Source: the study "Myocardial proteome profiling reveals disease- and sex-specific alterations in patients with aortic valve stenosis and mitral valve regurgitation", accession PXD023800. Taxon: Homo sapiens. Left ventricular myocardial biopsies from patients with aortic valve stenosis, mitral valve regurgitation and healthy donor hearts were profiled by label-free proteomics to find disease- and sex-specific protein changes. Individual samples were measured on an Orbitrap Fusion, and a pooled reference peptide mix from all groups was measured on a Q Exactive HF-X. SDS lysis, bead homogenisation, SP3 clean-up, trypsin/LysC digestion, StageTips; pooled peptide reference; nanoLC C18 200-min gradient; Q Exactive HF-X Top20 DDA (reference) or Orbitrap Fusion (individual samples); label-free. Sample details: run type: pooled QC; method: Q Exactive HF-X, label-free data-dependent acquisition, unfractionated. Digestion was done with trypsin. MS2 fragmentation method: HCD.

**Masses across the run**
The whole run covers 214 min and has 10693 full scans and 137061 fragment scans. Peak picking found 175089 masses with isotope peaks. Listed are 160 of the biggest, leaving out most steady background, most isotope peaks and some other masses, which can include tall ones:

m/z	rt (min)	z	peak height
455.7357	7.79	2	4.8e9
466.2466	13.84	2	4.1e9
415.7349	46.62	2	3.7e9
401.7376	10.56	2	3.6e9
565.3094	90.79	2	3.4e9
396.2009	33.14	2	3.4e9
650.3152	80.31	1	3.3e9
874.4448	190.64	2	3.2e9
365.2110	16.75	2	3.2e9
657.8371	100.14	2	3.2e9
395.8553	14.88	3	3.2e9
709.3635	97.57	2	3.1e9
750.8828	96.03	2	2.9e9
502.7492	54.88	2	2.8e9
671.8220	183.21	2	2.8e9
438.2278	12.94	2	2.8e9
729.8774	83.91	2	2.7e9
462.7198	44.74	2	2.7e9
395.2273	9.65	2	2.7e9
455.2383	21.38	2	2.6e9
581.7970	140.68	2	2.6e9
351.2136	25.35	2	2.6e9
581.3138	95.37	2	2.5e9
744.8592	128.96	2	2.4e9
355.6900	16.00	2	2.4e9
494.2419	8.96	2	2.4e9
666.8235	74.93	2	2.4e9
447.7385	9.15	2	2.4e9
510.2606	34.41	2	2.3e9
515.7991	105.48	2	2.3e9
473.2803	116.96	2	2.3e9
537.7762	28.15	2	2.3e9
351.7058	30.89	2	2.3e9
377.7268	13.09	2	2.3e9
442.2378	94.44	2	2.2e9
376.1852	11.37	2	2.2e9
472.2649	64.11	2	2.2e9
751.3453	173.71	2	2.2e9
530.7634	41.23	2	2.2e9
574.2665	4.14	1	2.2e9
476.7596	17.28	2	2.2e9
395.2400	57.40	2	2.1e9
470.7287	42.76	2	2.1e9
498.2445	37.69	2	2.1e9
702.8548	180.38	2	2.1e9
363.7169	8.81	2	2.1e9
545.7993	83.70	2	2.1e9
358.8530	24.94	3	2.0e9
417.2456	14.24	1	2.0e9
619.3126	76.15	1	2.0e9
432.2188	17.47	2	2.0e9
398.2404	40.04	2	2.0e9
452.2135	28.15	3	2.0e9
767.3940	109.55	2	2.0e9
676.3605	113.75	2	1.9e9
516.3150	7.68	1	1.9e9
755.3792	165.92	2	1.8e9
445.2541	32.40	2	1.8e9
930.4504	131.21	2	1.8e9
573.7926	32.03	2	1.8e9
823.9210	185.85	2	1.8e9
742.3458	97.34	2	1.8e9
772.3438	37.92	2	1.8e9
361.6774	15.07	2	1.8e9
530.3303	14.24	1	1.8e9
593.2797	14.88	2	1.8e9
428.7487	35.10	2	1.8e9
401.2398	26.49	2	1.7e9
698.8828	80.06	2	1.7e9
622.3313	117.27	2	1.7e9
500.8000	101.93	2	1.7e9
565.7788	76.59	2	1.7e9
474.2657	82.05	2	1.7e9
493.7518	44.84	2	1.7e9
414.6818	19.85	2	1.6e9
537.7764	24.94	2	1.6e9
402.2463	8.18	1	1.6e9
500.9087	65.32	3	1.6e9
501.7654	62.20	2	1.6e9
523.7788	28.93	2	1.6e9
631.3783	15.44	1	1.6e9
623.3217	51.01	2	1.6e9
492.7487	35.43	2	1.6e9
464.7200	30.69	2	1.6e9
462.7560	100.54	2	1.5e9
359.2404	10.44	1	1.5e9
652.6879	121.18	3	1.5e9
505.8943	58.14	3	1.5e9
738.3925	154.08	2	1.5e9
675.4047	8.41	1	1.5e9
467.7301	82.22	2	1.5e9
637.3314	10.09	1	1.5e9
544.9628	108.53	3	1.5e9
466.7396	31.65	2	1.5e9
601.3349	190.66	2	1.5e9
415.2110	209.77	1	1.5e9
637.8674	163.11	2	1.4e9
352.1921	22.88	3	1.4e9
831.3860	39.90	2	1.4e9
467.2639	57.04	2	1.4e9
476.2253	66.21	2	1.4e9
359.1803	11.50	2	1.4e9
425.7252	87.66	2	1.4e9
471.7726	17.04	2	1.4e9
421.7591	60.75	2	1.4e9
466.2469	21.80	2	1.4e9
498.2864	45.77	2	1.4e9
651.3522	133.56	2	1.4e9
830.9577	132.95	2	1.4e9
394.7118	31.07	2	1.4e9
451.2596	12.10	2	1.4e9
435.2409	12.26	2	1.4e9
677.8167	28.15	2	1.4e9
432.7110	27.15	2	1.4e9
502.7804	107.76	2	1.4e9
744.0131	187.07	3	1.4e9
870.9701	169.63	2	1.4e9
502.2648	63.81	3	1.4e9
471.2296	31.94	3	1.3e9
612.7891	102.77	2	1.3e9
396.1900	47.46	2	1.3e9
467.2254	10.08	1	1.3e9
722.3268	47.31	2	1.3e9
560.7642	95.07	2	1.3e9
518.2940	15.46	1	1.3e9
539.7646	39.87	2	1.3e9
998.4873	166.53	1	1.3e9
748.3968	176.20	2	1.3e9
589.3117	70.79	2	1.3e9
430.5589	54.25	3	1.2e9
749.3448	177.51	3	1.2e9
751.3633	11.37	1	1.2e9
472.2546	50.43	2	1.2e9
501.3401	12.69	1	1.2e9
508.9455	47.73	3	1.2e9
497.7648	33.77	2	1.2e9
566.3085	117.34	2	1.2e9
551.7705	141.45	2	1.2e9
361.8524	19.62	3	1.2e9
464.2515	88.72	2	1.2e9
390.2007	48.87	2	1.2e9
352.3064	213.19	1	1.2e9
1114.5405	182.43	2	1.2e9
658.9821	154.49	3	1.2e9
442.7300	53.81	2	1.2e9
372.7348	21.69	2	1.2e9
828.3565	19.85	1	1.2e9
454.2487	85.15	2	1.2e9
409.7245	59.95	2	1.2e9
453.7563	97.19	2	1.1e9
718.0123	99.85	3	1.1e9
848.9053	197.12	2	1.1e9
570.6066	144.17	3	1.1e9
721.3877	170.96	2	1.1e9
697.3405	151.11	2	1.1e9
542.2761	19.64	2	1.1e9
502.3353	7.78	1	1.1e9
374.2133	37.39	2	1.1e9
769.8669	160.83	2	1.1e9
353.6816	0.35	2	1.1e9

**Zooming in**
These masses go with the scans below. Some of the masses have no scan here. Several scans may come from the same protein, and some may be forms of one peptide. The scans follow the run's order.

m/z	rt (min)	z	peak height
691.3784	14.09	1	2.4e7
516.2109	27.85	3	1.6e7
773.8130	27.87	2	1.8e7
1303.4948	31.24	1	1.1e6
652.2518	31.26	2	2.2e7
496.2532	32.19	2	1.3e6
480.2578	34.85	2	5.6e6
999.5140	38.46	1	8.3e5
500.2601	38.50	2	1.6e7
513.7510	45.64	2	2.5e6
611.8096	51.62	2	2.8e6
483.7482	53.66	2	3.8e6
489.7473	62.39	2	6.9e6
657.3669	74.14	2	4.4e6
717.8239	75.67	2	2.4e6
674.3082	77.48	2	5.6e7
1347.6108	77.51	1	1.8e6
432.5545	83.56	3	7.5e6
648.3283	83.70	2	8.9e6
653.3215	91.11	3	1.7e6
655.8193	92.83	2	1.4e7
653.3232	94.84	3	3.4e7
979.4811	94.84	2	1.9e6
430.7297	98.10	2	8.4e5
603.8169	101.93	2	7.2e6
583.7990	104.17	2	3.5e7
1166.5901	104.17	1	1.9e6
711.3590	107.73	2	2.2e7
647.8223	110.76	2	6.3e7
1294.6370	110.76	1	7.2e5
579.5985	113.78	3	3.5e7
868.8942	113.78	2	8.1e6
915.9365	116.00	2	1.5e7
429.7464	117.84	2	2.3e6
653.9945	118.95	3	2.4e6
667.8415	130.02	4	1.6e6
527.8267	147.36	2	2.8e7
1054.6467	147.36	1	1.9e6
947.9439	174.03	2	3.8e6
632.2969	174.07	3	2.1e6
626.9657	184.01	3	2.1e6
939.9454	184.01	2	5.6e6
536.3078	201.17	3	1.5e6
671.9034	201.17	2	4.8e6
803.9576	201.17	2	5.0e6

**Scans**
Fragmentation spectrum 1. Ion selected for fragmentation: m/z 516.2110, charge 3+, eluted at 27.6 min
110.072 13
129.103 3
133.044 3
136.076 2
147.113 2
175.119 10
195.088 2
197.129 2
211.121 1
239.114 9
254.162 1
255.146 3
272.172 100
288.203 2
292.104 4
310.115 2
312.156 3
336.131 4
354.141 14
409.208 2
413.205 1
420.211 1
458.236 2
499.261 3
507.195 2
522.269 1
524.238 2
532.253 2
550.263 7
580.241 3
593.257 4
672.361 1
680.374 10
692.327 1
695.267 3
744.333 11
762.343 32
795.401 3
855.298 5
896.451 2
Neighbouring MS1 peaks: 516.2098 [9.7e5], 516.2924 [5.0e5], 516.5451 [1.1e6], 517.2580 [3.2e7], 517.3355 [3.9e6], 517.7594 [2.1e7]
Interpretation: DKGEYVC[Carbamidomethyl]DC[Carbamidomethyl]GTDK
Confidence: fairly confident
Marked peaks: 855.298: y7, 593.257: b5, 695.267: y6, 133.044: immonium C(cam), 129.103: y1-H2O, 580.241: y5, 136.076: immonium Y, 147.113: y1, 692.327: b6, 420.211: y4

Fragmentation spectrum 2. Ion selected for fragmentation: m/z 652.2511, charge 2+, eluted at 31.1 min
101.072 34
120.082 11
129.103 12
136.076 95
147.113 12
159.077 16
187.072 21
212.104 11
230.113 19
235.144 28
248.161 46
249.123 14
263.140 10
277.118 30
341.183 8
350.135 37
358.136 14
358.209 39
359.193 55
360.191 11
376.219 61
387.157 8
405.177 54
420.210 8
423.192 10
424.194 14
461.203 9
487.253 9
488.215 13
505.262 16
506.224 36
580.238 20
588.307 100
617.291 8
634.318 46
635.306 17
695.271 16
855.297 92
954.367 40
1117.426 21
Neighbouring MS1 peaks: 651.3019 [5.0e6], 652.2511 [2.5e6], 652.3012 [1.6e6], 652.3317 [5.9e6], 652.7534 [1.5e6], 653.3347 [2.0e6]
Compared with scan 1, the neutral mass is about 243.12 Da lighter. Shared peaks include scan 1's y1, y4, y5, y6 and y7. Moved by the same mass: scan 1's b5 to 350.135 (b3 here).
Interpretation: GEYVC[Carbamidomethyl]DC[Carbamidomethyl]GTDK
Confidence: confident
Marked peaks: 136.076: immonium Y, 855.297: y7, 954.367: y8, 350.135: b3, 1117.426: y9, 187.072: b2, 580.238: y5, 159.077: a2, 695.271: y6, 129.103: y1-H2O, 147.113: y1, 420.210: y4

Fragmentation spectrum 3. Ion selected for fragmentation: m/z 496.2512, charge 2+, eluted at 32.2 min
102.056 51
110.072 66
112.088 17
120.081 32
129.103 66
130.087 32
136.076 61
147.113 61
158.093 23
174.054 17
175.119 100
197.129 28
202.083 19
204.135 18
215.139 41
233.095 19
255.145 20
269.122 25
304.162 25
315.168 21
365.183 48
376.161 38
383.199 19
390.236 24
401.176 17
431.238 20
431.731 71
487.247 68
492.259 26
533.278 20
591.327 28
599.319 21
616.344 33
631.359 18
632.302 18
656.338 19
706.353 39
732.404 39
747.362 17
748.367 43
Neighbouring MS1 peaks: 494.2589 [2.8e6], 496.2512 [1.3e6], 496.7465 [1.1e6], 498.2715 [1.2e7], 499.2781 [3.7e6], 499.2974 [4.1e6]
Interpretation: ERDVVW[Dioxidation]R
Confidence: fairly confident
Marked peaks: 175.119: y1, 431.731: y6++, 487.247: prec-H2O++, 102.056: a1, 706.353: y5, 376.161: y2-NH3, 591.327: y4, 492.259: y3, 269.122: b2-NH3, 158.093: y1-NH3, 599.319: b5, 401.176: b3, 112.088: immonium R-NH3

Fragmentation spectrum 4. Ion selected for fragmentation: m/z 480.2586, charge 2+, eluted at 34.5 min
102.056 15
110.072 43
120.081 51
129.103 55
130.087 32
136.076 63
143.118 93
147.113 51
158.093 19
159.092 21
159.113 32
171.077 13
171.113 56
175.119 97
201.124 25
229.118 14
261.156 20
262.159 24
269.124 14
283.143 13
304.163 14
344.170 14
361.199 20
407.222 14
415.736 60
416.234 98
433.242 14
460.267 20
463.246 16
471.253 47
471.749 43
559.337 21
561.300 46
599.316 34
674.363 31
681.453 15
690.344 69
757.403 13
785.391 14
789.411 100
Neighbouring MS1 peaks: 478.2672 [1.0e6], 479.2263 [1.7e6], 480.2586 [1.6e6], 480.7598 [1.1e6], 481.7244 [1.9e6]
Compared with scan 3, the neutral mass is about 31.99 Da lighter. The peaks in common include scan 3's b5 and y1. Moved by the same mass, divided by the ion's charge: scan 3's y3 to 460.267, y4 to 559.337, y5 to 674.363, y6++ to 415.736.
Interpretation: ERDVVWR
Confidence: confident
Marked peaks: 175.119: y1, 415.736: y6++, 471.253: prec-H2O++, 471.749: prec-NH3++, 599.316: b5, 674.363: y5, 559.337: y4, 159.092: immonium W, 460.267: y3, 361.199: y2, 158.093: y1-NH3, 102.056: a1, 407.222: y6-NH3++, 269.124: b2-NH3, 344.170: y2-NH3, 785.391: b6, 757.403: a6

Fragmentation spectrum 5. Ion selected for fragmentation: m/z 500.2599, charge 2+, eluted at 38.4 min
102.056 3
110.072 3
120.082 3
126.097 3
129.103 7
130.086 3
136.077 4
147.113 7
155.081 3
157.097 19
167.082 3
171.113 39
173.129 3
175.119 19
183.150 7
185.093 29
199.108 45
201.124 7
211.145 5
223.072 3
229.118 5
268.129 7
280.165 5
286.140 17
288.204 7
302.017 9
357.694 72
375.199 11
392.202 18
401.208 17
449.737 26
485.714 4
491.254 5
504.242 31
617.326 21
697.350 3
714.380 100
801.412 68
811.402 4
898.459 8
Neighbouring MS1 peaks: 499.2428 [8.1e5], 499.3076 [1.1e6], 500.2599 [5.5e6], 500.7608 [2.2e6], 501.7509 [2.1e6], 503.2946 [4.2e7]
Interpretation: TPSPIEAER
Confidence: confident
Marked peaks: 714.380: y6, 357.694: y6++, 801.412: y7, 199.108: b2, 171.113: a2, 504.242: y4, 185.093: internal PS, 449.737: y8++, 617.326: y5, 175.119: y1, 157.097: internal PS-CO, 392.202: y7-H2O++, 401.208: y7++, 286.140: b3, 375.199: y3, 898.459: y8, 268.129: b3-H2O, 183.150: internal PI-CO, 211.145: internal PI, 491.254: prec-H2O++, 697.350: y6-NH3, 102.056: immonium E, 167.082: internal PS-H2O

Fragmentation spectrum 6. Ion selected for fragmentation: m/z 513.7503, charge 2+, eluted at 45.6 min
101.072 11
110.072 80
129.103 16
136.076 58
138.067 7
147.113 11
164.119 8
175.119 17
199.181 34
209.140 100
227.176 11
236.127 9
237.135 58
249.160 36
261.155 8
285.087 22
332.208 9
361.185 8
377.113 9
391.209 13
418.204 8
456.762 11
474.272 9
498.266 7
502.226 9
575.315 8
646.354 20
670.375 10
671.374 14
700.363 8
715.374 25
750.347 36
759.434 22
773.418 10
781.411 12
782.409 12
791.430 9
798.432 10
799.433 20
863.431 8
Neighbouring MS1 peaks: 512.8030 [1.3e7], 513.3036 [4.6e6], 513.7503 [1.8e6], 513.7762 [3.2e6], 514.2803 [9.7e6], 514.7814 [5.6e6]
Interpretation: YLSC[Carbamidomethyl]ELNK
Confidence: leaning
Marked peaks: 136.076: immonium Y, 249.160: a2, 750.347: y6, 129.103: y1-H2O, 147.113: y1, 261.155: y2, 863.431: y7

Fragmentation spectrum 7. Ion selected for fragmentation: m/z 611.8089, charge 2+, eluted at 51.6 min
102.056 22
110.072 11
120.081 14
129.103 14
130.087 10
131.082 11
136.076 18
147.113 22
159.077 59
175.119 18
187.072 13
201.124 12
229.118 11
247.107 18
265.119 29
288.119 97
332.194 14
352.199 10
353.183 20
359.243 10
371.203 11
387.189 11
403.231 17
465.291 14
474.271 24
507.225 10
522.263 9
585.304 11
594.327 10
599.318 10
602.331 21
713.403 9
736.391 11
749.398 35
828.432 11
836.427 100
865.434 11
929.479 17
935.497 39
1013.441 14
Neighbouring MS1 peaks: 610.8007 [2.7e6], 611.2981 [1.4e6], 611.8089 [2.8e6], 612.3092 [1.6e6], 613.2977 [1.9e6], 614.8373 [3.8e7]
Interpretation: TGEVSFQAANAK
Confidence: confident
Marked peaks: 836.427: y8, 288.119: b3, 159.077: b2, 935.497: y9, 749.398: y7, 474.271: y5, 102.056: immonium E, 147.113: y1, 602.331: y6, 403.231: y4, 129.103: y1-H2O, 332.194: y3, 120.081: immonium F, 187.072: internal GE, 201.124: y2-NH3, 131.082: a2, 229.118: internal EV, 585.304: y6-NH3, 387.189: b4, 130.087: y1-NH3

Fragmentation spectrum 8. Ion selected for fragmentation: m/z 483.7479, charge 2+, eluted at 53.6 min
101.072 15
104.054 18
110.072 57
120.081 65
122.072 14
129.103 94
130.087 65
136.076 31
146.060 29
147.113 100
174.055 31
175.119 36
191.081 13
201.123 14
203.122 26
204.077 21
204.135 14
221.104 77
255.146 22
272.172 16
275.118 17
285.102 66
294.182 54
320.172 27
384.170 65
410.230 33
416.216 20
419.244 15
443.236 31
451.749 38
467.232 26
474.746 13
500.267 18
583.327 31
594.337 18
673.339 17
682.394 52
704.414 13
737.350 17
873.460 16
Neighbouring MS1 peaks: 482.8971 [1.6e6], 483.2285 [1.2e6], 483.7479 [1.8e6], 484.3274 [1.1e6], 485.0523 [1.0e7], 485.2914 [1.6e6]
Interpretation: M[Oxidation]HVVW[Trp->Kynurenin]FK
Confidence: fairly confident
Marked peaks: 147.113: y1, 129.103: y1-H2O, 221.104: b2-CH4SO, 285.102: b2, 384.170: b3, 130.087: y1-NH3, 120.081: immonium F, 110.072: immonium H, 294.182: y2, 682.394: y5, 451.749: prec-CH4SO++, 410.230: y6++, 583.327: y4, 320.172: b3-CH4SO, 467.232: y3-NH3, 104.054: immonium M, 419.244: b4-CH4SO, 474.746: prec-H2O++

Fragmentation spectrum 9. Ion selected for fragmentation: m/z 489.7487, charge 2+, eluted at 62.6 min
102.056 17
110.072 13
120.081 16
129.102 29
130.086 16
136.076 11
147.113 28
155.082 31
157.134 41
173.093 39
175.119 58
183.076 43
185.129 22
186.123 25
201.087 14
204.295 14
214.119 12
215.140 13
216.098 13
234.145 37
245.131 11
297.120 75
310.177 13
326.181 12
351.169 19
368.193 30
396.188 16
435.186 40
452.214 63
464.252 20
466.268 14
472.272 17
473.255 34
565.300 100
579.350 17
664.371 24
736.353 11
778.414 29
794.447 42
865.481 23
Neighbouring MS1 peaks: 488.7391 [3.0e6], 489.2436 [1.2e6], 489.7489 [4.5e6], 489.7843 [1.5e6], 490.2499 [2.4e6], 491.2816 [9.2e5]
Interpretation: EANVIW[Dioxidation]SK
Confidence: fairly confident
Marked peaks: 565.300: y4, 297.120: b3-H2O, 452.214: y3, 183.076: b2-H2O, 435.186: y3-NH3, 173.093: a2, 234.145: y2, 778.414: y6, 129.102: y1-H2O, 147.113: y1, 186.123: internal NV-CO, 664.371: y5, 102.056: a1, 130.086: y1-NH3, 396.188: b4-H2O, 201.087: b2, 214.119: internal NV

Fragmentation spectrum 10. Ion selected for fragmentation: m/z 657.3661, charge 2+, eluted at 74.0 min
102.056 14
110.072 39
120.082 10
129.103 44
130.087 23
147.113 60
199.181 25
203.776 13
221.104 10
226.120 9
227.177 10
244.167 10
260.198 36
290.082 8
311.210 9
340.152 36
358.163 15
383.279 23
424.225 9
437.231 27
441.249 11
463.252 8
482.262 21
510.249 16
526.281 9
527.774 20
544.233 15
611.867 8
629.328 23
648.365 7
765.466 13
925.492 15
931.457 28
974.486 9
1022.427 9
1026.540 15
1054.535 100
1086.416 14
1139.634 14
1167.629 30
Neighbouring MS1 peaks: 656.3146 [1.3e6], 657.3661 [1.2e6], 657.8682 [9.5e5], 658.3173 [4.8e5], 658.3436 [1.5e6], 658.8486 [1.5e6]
Interpretation: LLRPSPTC[Carbamidomethyl]EIK
Confidence: confident
Marked peaks: 1054.535: b9, 147.113: y1, 129.103: y1-H2O, 260.198: y2, 1167.629: b10, 931.457: y8, 199.181: a2, 130.087: y1-NH3, 383.279: b3, 527.774: b9++, 1026.540: a9, 925.492: b8, 102.056: immonium E, 1139.634: a10, 765.466: b7, 227.177: b2, 463.252: b8++, 290.082: internal C[Carbamidomethyl]E, 648.365: prec-H2O++

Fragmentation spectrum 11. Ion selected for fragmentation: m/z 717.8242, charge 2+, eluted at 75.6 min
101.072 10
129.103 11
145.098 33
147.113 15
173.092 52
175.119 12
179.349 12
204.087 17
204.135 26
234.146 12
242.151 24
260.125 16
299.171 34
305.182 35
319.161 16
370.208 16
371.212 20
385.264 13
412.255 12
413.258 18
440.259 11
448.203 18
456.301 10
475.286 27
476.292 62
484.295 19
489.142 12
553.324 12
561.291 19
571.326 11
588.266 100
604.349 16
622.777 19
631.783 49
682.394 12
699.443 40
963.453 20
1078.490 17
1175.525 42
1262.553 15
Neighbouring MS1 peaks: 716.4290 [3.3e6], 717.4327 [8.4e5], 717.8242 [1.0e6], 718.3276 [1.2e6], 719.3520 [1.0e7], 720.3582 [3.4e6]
Interpretation: TASPDC[Carbamidomethyl]EIIEDGK
Confidence: confident
Marked peaks: 588.266: y10++, 173.092: b2, 631.783: y11++, 1175.525: y10, 145.098: a2, 204.135: y2, 963.453: y8, 561.291: y5, 622.777: y11-H2O++, 448.203: y4, 319.161: y3, 260.125: b3, 147.113: y1, 1262.553: y11, 129.103: y1-H2O

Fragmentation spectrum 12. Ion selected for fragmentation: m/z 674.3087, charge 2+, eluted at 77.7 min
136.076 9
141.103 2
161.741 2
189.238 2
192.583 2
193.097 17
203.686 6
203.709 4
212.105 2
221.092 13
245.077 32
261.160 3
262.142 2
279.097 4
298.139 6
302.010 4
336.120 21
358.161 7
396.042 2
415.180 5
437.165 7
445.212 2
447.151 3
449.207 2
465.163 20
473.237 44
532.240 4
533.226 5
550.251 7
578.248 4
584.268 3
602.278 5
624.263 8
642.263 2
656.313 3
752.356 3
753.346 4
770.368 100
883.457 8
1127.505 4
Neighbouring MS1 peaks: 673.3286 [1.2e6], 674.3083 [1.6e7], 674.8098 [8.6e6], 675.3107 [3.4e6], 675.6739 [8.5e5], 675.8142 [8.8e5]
Interpretation: GYDEIPAEPNDK
Confidence: confident
Marked peaks: 770.368: y7, 473.237: y4, 245.077: internal DE, 336.120: b3, 465.163: b4, 193.097: a2, 221.092: b2, 136.076: immonium Y, 624.263: internal PAEPND, 883.457: y8, 358.161: internal DEI, 550.251: a5, 437.165: a4, 298.139: internal PAE, 602.278: y5, 279.097: internal YD, 578.248: b5, 753.346: y7-NH3, 584.268: y5-H2O, 752.356: y7-H2O, 447.151: b4-H2O, 262.142: y2, 212.105: internal PN

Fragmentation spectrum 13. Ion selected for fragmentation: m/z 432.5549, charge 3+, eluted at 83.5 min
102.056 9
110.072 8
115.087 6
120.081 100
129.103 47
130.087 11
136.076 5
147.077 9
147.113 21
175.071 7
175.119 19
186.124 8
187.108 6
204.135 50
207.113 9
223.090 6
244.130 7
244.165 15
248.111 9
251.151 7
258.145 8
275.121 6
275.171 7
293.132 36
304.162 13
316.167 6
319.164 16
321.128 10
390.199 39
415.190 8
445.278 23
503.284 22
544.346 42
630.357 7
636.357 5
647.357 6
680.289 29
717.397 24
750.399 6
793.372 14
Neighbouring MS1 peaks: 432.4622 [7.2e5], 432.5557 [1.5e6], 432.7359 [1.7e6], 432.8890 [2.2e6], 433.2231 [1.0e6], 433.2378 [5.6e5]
Interpretation: SSDKFDIIADGK
Confidence: confident
Marked peaks: 120.081: immonium F, 204.135: y2, 129.103: y1-H2O, 390.199: y4, 680.289: b6, 503.284: y5, 147.113: y1, 319.164: y3, 793.372: b7, 130.087: y1-NH3, 147.077: a2, 186.124: y2-H2O, 175.071: b2, 244.130: internal DK, 187.108: y2-NH3

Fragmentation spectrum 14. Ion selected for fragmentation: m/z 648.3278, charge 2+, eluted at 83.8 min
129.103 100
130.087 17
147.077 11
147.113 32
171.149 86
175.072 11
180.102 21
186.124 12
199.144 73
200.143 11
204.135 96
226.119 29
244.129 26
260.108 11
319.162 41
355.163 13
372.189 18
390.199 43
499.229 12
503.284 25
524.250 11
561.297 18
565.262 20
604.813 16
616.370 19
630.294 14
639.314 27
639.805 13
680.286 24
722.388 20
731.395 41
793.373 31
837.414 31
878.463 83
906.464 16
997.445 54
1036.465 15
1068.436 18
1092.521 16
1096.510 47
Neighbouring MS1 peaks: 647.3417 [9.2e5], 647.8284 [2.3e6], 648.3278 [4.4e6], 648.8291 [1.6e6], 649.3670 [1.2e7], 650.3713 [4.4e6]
The same neutral mass as scan 13, in a different charge state and at about the same time. Shared peaks include that scan's b2, b6, b7, y1, y2, y3, y4 and y5.
Interpretation: SSDKFDIIADGK
Confidence: confident
Marked peaks: 129.103: y1-H2O, 204.135: y2, 878.463: y8, 390.199: y4, 319.162: y3, 731.395: y7, 147.113: y1, 793.373: b7, 244.129: internal DK, 503.284: y5, 680.286: b6, 565.262: b5, 616.370: y6, 372.189: y4-H2O, 561.297: y10++, 130.087: y1-NH3, 1092.521: b10, 906.464: b8, 604.813: y11++, 186.124: y2-H2O, 175.072: b2, 147.077: a2

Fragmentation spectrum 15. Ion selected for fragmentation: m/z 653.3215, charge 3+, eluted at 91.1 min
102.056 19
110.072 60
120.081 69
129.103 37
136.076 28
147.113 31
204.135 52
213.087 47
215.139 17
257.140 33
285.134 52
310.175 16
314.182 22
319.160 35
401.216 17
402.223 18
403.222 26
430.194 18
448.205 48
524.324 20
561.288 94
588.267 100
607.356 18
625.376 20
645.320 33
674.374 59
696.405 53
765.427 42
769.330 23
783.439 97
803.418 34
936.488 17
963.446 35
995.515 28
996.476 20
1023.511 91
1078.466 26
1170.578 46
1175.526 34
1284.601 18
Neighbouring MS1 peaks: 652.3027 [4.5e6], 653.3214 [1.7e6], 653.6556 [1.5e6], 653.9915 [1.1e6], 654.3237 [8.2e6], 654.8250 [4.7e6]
Compared with scan 11, this peptide measures about 523.31 Da heavier. The peaks in common include scan 11's y1, y2, y3, y4, y5, y8, y10 and y10++. Moved by the same mass: that scan's b2 to 696.405 (b7 here), b3 to 783.439 (b8 here).
Interpretation: KGQPLTASPDC[Carbamidomethyl]EIIEDGK
Confidence: confident
Marked peaks: 588.267: y10++, 783.439: b8, 561.288: y5, 674.374: y6, 696.405: b7, 204.135: y2, 448.205: y4, 213.087: internal PD, 765.427: b8-H2O, 129.103: y1-H2O, 319.160: y3, 963.446: y8, 803.418: y7, 1175.526: y10, 147.113: y1, 995.515: b10, 1078.466: y9, 314.182: b3, 524.324: b5, 102.056: immonium E, 1284.601: b12, 430.194: y4-H2O, 607.356: b6-H2O, 215.139: internal LT

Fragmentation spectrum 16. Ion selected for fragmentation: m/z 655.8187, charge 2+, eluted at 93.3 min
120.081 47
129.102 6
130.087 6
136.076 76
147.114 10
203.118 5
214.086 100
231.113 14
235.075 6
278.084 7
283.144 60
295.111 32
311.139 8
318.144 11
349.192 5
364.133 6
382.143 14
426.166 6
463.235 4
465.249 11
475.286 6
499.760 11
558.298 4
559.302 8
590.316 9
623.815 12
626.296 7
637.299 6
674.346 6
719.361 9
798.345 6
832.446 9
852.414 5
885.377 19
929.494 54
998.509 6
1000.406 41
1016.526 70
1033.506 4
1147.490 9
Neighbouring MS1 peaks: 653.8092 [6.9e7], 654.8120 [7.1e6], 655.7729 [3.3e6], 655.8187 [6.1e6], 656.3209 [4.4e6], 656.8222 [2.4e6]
Interpretation: FM[Oxidation]SPLEDQTVK
Confidence: confident
Marked peaks: 1016.526: y9, 929.494: y8, 120.081: immonium F, 295.111: b2, 382.143: b3, 231.113: b2-CH4SO, 623.815: prec-CH4SO++, 465.249: y8++, 318.144: b3-CH4SO, 499.760: y9-H2O++, 147.114: y1, 719.361: y6, 590.316: y5, 832.446: y7, 1147.490: b10-NH3, 475.286: y4, 129.102: y1-H2O, 235.075: internal M[Oxidation]S, 130.087: y1-NH3, 364.133: b3-H2O, 998.509: y9-H2O
Further peaks fit a co-eluting peptide: YFDSGDYNMAK, charge 2, m/z 655.77; its peaks: 311.139: b2, 349.192: y3, 426.166: b3, 463.235: y4, 626.296: y5, 798.345: y7, 885.377: y8, 1000.406: y9

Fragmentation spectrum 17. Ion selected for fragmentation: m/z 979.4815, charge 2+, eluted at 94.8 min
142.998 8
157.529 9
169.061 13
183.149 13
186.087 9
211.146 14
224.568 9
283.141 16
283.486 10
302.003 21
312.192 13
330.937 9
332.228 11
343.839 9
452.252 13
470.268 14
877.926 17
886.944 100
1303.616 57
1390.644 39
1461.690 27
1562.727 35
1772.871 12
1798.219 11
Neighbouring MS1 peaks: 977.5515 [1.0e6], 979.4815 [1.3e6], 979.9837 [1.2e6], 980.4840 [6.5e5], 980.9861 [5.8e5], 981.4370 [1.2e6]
Interpretation: GQPLTASPDC[Carbamidomethyl]EIIEDGKK
Confidence: fairly confident
Marked peaks: 886.944: y16++, 1303.616: y11, 1390.644: y12, 1562.727: y14, 1461.690: y13, 877.926: y16-H2O++, 283.141: b3, 169.061: b2-NH3, 312.192: internal PLT, 1772.871: y16, 332.228: y3, 186.087: b2

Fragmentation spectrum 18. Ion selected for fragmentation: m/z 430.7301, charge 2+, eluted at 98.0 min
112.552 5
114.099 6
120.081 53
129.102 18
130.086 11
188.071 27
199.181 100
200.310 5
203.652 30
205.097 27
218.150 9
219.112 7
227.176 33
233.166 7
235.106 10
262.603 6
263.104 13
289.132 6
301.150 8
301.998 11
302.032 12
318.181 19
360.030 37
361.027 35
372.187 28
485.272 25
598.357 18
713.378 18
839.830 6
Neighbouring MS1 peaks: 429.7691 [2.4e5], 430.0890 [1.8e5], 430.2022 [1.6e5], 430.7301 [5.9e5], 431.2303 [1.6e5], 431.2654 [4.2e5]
Interpretation: FDIIAD[Dehydrated]GK
Confidence: fairly confident
Marked peaks: 120.081: immonium F, 372.187: y4, 485.272: y5, 598.357: y6, 713.378: y7, 129.102: y1-H2O, 263.104: b2, 130.086: y1-NH3, 235.106: a2, 301.150: y3

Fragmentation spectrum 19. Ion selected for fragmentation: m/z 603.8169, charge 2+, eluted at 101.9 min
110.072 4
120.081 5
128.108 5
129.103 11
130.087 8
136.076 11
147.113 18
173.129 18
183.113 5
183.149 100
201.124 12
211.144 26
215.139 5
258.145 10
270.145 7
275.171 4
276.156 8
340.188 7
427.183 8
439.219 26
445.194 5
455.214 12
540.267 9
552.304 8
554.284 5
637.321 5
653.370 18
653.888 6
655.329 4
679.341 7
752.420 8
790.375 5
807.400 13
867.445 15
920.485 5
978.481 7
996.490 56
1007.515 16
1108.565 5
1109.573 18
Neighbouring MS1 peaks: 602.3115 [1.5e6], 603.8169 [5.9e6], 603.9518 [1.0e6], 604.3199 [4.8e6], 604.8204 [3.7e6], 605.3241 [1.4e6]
Interpretation: PIEDVTIYEK
Confidence: confident
Marked peaks: 183.149: a2, 996.490: y8, 439.219: y3, 211.144: b2, 173.129: internal VT-CO, 147.113: y1, 1109.573: y9, 867.445: y7, 455.214: b4, 201.124: internal VT, 136.076: immonium Y, 129.103: y1-H2O, 258.145: y2-H2O, 752.420: y6, 130.087: y1-NH3, 276.156: y2, 552.304: y4, 340.188: b3, 978.481: y8-H2O, 637.321: b6-H2O, 554.284: b5, 215.139: internal TI, 183.113: internal VT-H2O, 445.194: internal EDVT, 655.329: b6

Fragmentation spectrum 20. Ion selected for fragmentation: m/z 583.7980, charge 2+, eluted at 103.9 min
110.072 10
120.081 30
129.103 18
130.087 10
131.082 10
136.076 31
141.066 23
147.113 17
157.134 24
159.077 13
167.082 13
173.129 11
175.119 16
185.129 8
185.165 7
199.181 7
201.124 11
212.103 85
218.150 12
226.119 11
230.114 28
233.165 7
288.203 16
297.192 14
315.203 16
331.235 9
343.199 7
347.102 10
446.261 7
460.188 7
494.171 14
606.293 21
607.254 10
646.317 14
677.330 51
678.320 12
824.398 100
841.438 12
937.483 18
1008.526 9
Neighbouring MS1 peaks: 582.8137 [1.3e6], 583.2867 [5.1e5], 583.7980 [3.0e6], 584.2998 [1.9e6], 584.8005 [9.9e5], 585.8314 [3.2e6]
Interpretation: GTAIFAC[Carbamidomethyl]DIAK
Confidence: confident
Marked peaks: 824.398: y7, 212.103: b3-H2O, 677.330: y6, 120.081: immonium F, 230.114: b3, 157.134: internal AI-CO, 141.066: b2-H2O, 606.293: y5, 129.103: y1-H2O, 937.483: y8, 147.113: y1, 315.203: a4, 494.171: internal FAC[Carbamidomethyl]D, 159.077: b2, 218.150: y2, 201.124: y2-NH3, 131.082: a2, 347.102: internal AC[Carbamidomethyl]D, 130.087: y1-NH3, 331.235: y3, 1008.526: y9, 185.129: internal AI, 446.261: y4, 343.199: b4, 460.188: internal AC[Carbamidomethyl]DI

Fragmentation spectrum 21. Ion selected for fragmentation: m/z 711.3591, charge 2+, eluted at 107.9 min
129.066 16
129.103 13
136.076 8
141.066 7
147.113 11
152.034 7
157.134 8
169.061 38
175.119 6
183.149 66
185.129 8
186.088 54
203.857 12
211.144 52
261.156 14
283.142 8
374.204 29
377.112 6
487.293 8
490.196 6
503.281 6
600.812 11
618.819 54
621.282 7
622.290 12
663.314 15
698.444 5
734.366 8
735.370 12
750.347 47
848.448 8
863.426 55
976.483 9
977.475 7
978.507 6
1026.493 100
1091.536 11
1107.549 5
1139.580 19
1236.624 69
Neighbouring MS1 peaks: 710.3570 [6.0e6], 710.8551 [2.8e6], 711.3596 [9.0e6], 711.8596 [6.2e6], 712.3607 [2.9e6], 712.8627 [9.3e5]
Interpretation: GQPLYLSC[Carbamidomethyl]ELNK
Confidence: confident
Marked peaks: 1026.493: y8, 1236.624: y10, 183.149: internal PL-CO, 863.426: y7, 618.819: y10++, 186.088: b2, 211.144: internal PL, 750.347: y6, 169.061: b2-NH3, 1139.580: y9, 663.314: y5, 261.156: y2, 129.103: y1-H2O, 147.113: y1, 487.293: internal PLYL, 283.142: b3, 136.076: immonium Y, 377.112: internal SC[Carbamidomethyl]E, 490.196: internal LSC[Carbamidomethyl]E, 503.281: y4

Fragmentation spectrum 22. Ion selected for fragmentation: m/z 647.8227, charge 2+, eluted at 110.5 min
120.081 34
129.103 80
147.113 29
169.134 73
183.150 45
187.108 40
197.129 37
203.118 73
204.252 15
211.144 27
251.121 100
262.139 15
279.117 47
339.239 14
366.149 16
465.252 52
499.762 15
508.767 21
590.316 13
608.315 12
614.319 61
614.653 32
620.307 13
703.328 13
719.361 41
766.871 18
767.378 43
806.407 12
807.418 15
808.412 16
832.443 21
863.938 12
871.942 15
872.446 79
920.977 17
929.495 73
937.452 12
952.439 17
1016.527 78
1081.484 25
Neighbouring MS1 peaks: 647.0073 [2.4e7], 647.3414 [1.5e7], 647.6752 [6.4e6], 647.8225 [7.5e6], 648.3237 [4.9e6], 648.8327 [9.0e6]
Against scan 16, the neutral mass is about 15.99 Da lighter. Shared peaks include scan 16's y1, y5, y6, y7, y8, y8++ and y9. Moved by the same mass: that scan's b2 to 279.117, b3 to 366.149.
Interpretation: FMSPLEDQTVK
Confidence: confident
Marked peaks: 251.121: a2, 129.103: y1-H2O, 1016.527: y9, 929.495: y8, 465.252: y8++, 279.117: b2, 719.361: y6, 120.081: immonium F, 147.113: y1, 508.767: y9++, 832.443: y7, 366.149: b3, 499.762: y9-H2O++, 590.316: y5

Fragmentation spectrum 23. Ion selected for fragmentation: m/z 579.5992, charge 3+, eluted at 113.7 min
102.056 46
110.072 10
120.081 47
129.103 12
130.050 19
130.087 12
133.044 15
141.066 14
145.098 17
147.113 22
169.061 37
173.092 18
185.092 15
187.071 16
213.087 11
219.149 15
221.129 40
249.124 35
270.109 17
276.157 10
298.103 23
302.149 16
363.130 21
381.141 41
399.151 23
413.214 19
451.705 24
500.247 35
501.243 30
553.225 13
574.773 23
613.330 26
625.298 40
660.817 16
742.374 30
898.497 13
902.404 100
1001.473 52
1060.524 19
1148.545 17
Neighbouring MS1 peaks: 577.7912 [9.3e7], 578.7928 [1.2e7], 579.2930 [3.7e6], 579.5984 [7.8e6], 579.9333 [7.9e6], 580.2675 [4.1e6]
Interpretation: EGETATFVC[Carbamidomethyl]ELSHEK
Confidence: confident
Marked peaks: 902.404: y7, 1001.473: y8, 120.081: immonium F, 102.056: a1, 221.129: internal TF-CO, 625.298: y10++, 169.061: b2-H2O, 500.247: y4, 249.124: internal TF, 501.243: y8++, 742.374: y6, 613.330: y5, 451.705: y7++, 298.103: b3-H2O, 574.773: y9++, 399.151: b4-H2O, 147.113: y1, 413.214: y3, 173.092: internal TA, 1148.545: y9, 145.098: internal TA-CO, 187.071: b2, 660.817: y11++, 133.044: immonium C(cam), 129.103: y1-H2O, 130.087: y1-NH3, 110.072: immonium H, 276.157: y2

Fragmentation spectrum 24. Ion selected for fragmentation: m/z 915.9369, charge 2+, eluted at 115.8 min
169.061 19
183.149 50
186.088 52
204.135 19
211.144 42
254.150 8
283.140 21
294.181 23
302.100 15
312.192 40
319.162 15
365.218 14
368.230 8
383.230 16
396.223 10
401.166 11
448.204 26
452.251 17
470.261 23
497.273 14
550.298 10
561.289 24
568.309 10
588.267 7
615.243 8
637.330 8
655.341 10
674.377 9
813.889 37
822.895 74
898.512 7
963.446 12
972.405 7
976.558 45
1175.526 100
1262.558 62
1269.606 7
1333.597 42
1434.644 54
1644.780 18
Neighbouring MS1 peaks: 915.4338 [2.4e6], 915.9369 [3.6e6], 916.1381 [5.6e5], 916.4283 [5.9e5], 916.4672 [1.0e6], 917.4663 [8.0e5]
Interpretation: GQPLTASPDC[Carbamidomethyl]EIIEDGK picked at isotope +1
Confidence: confident
Marked peaks: 1175.526: y10, 822.895: y15++, 1262.558: y11, 1434.644: y13, 186.088: b2, 183.149: internal PL-CO, 211.144: internal PL, 1333.597: y12, 312.192: internal PLT, 813.889: y15-H2O++, 448.204: y4, 561.289: y5, 294.181: internal PLT-H2O, 470.261: internal PLTAS, 283.140: b3, 204.135: y2, 169.061: b2-NH3, 1644.780: y15, 383.230: internal PLTA, 302.100: internal EDG, 319.162: y3, 497.273: b5, 963.446: y8, 655.341: b7, 568.309: b6, 550.298: b6-H2O, 396.223: b4, 674.377: y6, 637.330: b7-H2O, 615.243: internal PDC[Carbamidomethyl]EI, 368.230: a4, 588.267: y10++

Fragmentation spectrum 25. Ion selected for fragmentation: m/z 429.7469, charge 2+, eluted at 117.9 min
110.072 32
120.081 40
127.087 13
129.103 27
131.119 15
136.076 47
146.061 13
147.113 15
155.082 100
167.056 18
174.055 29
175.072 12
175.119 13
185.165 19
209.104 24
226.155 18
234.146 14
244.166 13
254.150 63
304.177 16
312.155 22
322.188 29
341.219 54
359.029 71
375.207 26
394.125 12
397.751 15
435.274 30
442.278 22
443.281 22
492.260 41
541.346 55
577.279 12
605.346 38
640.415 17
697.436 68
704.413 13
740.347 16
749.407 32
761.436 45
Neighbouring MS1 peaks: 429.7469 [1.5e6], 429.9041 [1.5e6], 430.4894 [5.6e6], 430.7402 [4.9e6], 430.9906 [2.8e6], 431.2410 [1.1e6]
Interpretation: PGVIGLM[Oxidation]R
Confidence: confident
Marked peaks: 155.082: b2, 697.436: y7-CH4SO, 254.150: b3, 541.346: y5-CH4SO, 761.436: y7, 492.260: y4, 605.346: y5, 226.155: a3, 640.415: y6-CH4SO, 397.751: prec-CH4SO++, 175.119: y1, 704.413: y6, 127.087: a2

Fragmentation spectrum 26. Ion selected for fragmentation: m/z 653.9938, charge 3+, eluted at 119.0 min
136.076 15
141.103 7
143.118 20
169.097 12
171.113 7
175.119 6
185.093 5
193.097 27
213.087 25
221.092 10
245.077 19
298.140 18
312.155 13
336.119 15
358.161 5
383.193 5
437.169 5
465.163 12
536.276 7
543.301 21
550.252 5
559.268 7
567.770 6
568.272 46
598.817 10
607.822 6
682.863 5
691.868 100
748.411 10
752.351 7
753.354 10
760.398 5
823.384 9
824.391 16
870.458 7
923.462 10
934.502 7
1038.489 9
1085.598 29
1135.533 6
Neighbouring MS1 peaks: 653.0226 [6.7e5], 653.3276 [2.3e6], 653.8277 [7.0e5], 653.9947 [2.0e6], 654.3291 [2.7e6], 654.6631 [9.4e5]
Against scan 12, this peptide measures about 612.36 Da heavier. Recurring here: that scan's b2, b3 and b4. Shifted by that mass: that scan's y4 to 1085.598 (y9 here).
Interpretation: GYDEIPAEPNDKTEILR
Confidence: fairly confident
Marked peaks: 691.868: y12++, 1085.598: y9, 193.097: a2, 543.301: y9++, 245.077: internal DE, 298.140: internal PAE, 336.119: b3, 136.076: immonium Y, 465.163: b4, 169.097: internal PA, 598.817: y10-H2O++, 221.092: b2, 748.411: y13++, 141.103: internal PA-CO, 607.822: y10++, 175.119: y1, 682.863: y12-H2O++, 437.169: a4, 358.161: internal DEI

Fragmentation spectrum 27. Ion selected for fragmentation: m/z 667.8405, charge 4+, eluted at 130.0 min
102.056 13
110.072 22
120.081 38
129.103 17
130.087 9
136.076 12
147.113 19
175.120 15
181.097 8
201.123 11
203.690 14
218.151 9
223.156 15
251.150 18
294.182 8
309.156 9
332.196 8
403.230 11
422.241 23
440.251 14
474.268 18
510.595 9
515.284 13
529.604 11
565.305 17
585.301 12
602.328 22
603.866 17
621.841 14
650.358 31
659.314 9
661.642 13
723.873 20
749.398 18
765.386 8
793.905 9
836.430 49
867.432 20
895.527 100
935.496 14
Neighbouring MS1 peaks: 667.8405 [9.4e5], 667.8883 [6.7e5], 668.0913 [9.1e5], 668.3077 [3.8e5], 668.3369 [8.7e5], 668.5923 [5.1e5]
Compared with scan 7, the neutral mass is about 1445.73 Da heavier. Recurring here: scan 7's y1, y3, y4, y5, y6, y7, y8 and y9.
Interpretation: HILILHNC[Carbamidomethyl]QLGM[Oxidation]TGEVSFQAANAK
Confidence: confident
Marked peaks: 836.430: y8, 120.081: immonium F, 650.358: b11++, 110.072: immonium H, 602.328: y6, 723.873: b12++, 867.432: b15++, 147.113: y1, 474.268: y5, 749.398: y7, 251.150: b2, 129.103: y1-H2O, 565.305: b9++, 223.156: a2, 935.496: y9, 621.841: b10++, 102.056: immonium E, 585.301: y6-NH3, 403.230: y4, 201.123: y2-NH3, 793.905: b14-H2O++, 130.087: y1-NH3, 218.151: y2, 765.386: b13-H2O++, 332.196: y3

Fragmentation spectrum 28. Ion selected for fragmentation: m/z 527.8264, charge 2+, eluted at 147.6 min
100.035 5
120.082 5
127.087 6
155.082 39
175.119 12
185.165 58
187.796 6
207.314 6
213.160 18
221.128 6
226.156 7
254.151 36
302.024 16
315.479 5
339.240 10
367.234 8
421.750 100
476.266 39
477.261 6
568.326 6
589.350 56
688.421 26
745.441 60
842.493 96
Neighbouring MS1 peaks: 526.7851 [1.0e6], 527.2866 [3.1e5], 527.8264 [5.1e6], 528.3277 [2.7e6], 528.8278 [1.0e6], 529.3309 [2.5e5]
Interpretation: IVPGVIGLMR
Confidence: confident
Marked peaks: 421.750: y8++, 842.493: y8, 745.441: y7, 185.165: a2, 589.350: y5, 155.082: internal PG, 476.266: y4, 254.151: internal VPG, 688.421: y6, 213.160: b2, 175.119: y1, 339.240: a4, 367.234: b4, 127.087: internal PG-CO

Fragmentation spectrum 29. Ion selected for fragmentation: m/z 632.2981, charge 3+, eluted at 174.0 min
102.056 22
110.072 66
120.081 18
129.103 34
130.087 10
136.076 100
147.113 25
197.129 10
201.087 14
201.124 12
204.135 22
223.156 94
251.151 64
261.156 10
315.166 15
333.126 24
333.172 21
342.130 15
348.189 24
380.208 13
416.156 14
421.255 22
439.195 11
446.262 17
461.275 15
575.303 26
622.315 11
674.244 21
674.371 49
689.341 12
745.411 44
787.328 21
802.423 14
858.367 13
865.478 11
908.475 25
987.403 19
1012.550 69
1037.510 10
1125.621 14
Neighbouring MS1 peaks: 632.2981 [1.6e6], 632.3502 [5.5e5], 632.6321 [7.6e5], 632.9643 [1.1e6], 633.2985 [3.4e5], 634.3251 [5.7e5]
Interpretation: NAM[Oxidation]PEDIAEYAVEIEGK
Confidence: confident
Marked peaks: 136.076: immonium Y, 674.371: y6, 745.411: y7, 129.103: y1-H2O, 575.303: y5, 908.475: y8, 147.113: y1, 333.126: b3, 102.056: immonium E, 204.135: y2, 333.172: y3, 787.328: b7, 674.244: b6, 987.403: b9, 446.262: y4, 342.130: internal PED, 315.166: y3-H2O, 201.087: internal AE, 858.367: b8, 1037.510: y9, 130.087: y1-NH3

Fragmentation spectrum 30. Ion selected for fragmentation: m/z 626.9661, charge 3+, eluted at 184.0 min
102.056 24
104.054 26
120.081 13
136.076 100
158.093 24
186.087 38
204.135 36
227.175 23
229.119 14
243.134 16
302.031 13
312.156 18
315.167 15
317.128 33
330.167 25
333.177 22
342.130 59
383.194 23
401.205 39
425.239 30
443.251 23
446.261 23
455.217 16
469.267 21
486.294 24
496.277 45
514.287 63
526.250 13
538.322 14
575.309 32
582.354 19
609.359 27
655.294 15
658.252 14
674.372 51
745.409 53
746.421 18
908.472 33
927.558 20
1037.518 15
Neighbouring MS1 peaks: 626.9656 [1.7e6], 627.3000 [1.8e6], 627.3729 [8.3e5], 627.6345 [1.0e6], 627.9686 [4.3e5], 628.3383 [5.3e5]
Against scan 29, this peptide measures about 16.00 Da lighter. Recurring here: that scan's y2, y3, y4, y5, y6, y7, y8 and y9. Shifted by that mass: scan 29's b3 to 317.128, b6 to 658.252.
Interpretation: NAMPEDIAEYAVEIEGK
Confidence: confident
Marked peaks: 136.076: immonium Y, 342.130: internal PED, 745.409: y7, 674.372: y6, 186.087: b2, 204.135: y2, 317.128: b3, 908.472: y8, 575.309: y5, 104.054: immonium M, 158.093: a2, 102.056: immonium E, 446.261: y4, 333.177: y3, 455.217: internal PEDI, 243.134: internal EI, 315.167: y3-H2O, 1037.518: y9, 655.294: internal PEDIAE, 229.119: internal DI, 658.252: b6, 526.250: internal PEDIA

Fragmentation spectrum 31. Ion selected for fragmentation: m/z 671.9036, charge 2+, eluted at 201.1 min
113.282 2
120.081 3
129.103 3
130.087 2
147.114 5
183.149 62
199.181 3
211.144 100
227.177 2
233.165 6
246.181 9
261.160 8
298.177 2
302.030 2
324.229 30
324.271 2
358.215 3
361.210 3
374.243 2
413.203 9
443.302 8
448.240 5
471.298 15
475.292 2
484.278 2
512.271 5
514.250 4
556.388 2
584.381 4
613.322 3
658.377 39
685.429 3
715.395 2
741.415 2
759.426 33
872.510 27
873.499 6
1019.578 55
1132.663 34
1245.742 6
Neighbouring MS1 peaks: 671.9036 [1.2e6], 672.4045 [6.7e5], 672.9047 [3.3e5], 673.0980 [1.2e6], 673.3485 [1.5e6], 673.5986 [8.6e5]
Interpretation: PLIFITPLSDVK
Confidence: confident
Marked peaks: 211.144: b2, 183.149: a2, 1019.578: y9, 658.377: y6, 1132.663: y10, 759.426: y7, 324.229: b3, 872.510: y8, 471.298: b4, 246.181: y2, 413.203: internal PLSD, 443.302: a4, 261.160: internal IF, 233.165: internal IF-CO, 1245.742: y11, 448.240: y4, 147.114: y1, 512.271: internal PLSDV, 584.381: b5, 120.081: immonium F, 199.181: internal LI-CO, 361.210: y3, 129.103: y1-H2O, 685.429: b6, 227.177: internal LI, 298.177: internal PLS, 130.087: y1-NH3, 556.388: a5, 741.415: y7-H2O, 374.243: internal LIF, 475.292: internal IFIT

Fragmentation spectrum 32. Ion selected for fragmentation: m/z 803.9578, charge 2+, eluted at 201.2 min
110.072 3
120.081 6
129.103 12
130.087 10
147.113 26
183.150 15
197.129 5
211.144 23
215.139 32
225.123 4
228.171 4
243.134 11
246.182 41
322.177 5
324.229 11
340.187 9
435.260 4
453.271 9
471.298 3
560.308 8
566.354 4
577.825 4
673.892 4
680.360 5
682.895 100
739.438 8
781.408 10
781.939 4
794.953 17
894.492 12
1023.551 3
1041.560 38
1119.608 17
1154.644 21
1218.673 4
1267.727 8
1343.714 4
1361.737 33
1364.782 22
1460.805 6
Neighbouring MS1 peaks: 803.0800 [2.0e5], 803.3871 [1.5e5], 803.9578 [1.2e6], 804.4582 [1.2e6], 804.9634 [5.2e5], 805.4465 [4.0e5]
Interpretation: ELPLIFITPLSDVK plus a sodium ion in place of a proton (+21.982 Da), site not determined
Confidence: fairly confident
Marked peaks: 682.895: y12++, 246.182: y2, 1041.560: y9, 1361.737: b12, 215.139: a2, 147.113: y1, 211.144: internal LP, 1364.782: y12, 1154.644: y10, 794.953: prec-H2O++, 183.150: internal LP-CO, 129.103: y1-H2O, 894.492: y8, 243.134: b2, 324.229: internal LPL, 130.087: y1-NH3, 781.408: y7, 453.271: b4, 340.187: b3, 739.438: y13++, 1267.727: y11, 1460.805: b13, 120.081: immonium F, 680.360: y6, 322.177: b3-H2O, 435.260: b4-H2O, 1343.714: b12-H2O, 577.825: y10++, 225.123: b2-H2O, 566.354: b5, 673.892: y12-H2O++, 228.171: y2-H2O, 471.298: internal PLIF, 1023.551: y9-H2O

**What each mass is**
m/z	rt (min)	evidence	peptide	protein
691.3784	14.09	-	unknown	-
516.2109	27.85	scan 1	DKGEYVC[Carbamidomethyl]DC[Carbamidomethyl]GTDK	TTN
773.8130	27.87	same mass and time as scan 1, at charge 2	DKGEYVC[Carbamidomethyl]DC[Carbamidomethyl]GTDK	TTN
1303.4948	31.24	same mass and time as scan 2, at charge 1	GEYVC[Carbamidomethyl]DC[Carbamidomethyl]GTDK	TTN
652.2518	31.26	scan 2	GEYVC[Carbamidomethyl]DC[Carbamidomethyl]GTDK	TTN
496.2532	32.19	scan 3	ERDVVW[Dioxidation]R	TTN
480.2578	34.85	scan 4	ERDVVWR	TTN
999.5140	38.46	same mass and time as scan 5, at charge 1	TPSPIEAER	TTN
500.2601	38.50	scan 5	TPSPIEAER	TTN
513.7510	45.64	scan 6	YLSC[Carbamidomethyl]ELNK (uncertain)	TTN, if the peptide is right
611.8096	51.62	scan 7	TGEVSFQAANAK	TTN
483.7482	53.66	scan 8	M[Oxidation]HVVW[Trp->Kynurenin]FK	TTN
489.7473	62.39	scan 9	EANVIW[Dioxidation]SK	TTN
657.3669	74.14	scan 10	LLRPSPTC[Carbamidomethyl]EIK	TTN
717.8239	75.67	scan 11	TASPDC[Carbamidomethyl]EIIEDGK	TTN
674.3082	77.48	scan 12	GYDEIPAEPNDK	TTN
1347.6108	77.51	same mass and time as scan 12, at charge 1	GYDEIPAEPNDK	TTN
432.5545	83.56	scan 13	SSDKFDIIADGK	TTN
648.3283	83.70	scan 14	SSDKFDIIADGK	TTN
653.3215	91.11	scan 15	KGQPLTASPDC[Carbamidomethyl]EIIEDGK	TTN
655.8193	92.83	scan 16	FM[Oxidation]SPLEDQTVK	TTN
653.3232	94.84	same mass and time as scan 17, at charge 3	GQPLTASPDC[Carbamidomethyl]EIIEDGKK	TTN
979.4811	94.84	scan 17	GQPLTASPDC[Carbamidomethyl]EIIEDGKK	TTN
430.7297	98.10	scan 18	FDIIAD[Dehydrated]GK	TTN
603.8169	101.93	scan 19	PIEDVTIYEK	TTN
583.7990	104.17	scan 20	GTAIFAC[Carbamidomethyl]DIAK	TTN
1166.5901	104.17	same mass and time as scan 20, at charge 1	GTAIFAC[Carbamidomethyl]DIAK	TTN
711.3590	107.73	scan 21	GQPLYLSC[Carbamidomethyl]ELNK	TTN
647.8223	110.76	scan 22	FMSPLEDQTVK	TTN
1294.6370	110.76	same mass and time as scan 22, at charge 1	FMSPLEDQTVK	TTN
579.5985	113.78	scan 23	EGETATFVC[Carbamidomethyl]ELSHEK	TTN
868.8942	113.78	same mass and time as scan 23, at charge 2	EGETATFVC[Carbamidomethyl]ELSHEK	TTN
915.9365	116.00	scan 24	GQPLTASPDC[Carbamidomethyl]EIIEDGK picked at isotope +1	TTN
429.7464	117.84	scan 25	PGVIGLM[Oxidation]R	TTN
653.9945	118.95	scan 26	GYDEIPAEPNDKTEILR	TTN
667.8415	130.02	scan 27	HILILHNC[Carbamidomethyl]QLGM[Oxidation]TGEVSFQAANAK	TTN
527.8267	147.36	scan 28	IVPGVIGLMR	TTN
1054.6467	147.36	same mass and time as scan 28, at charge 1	IVPGVIGLMR	TTN
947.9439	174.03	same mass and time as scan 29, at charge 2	NAM[Oxidation]PEDIAEYAVEIEGK	TTN
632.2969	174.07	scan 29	NAM[Oxidation]PEDIAEYAVEIEGK	TTN
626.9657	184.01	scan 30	NAMPEDIAEYAVEIEGK	TTN
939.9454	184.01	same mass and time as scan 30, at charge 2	NAMPEDIAEYAVEIEGK	TTN
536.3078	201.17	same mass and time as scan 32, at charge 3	ELPLIFITPLSDVK with a sodium ion in place of a proton (+21.982 Da); the site is not settled	TTN
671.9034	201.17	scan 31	PLIFITPLSDVK	TTN
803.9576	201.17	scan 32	ELPLIFITPLSDVK plus a sodium ion in place of a proton (+21.982 Da), site not determined	TTN

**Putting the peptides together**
- Scans 1, 2, 3, 4, 5, 7, 8, 9, 10, 11, 12, 13, 14, 15, 16, 17, 18, 19, 20, 21, 22, 23, 24, 25, 26, 27, 28, 29, 30, 31 and 32: 27 peptides of Titin (TTN, Q8WZ42). These scans cover residues 12007-12015, 12154-12172, 12185-12194, 12248-12258, 12268-12284, 12295-12311, 12329-12338, 12362-12372, 12439-12446, 12453-12464, 12503-12535, 12654-12666, 12713-12755 and 12764-12777 of its 34350 residues. Scan 6 may belong here too.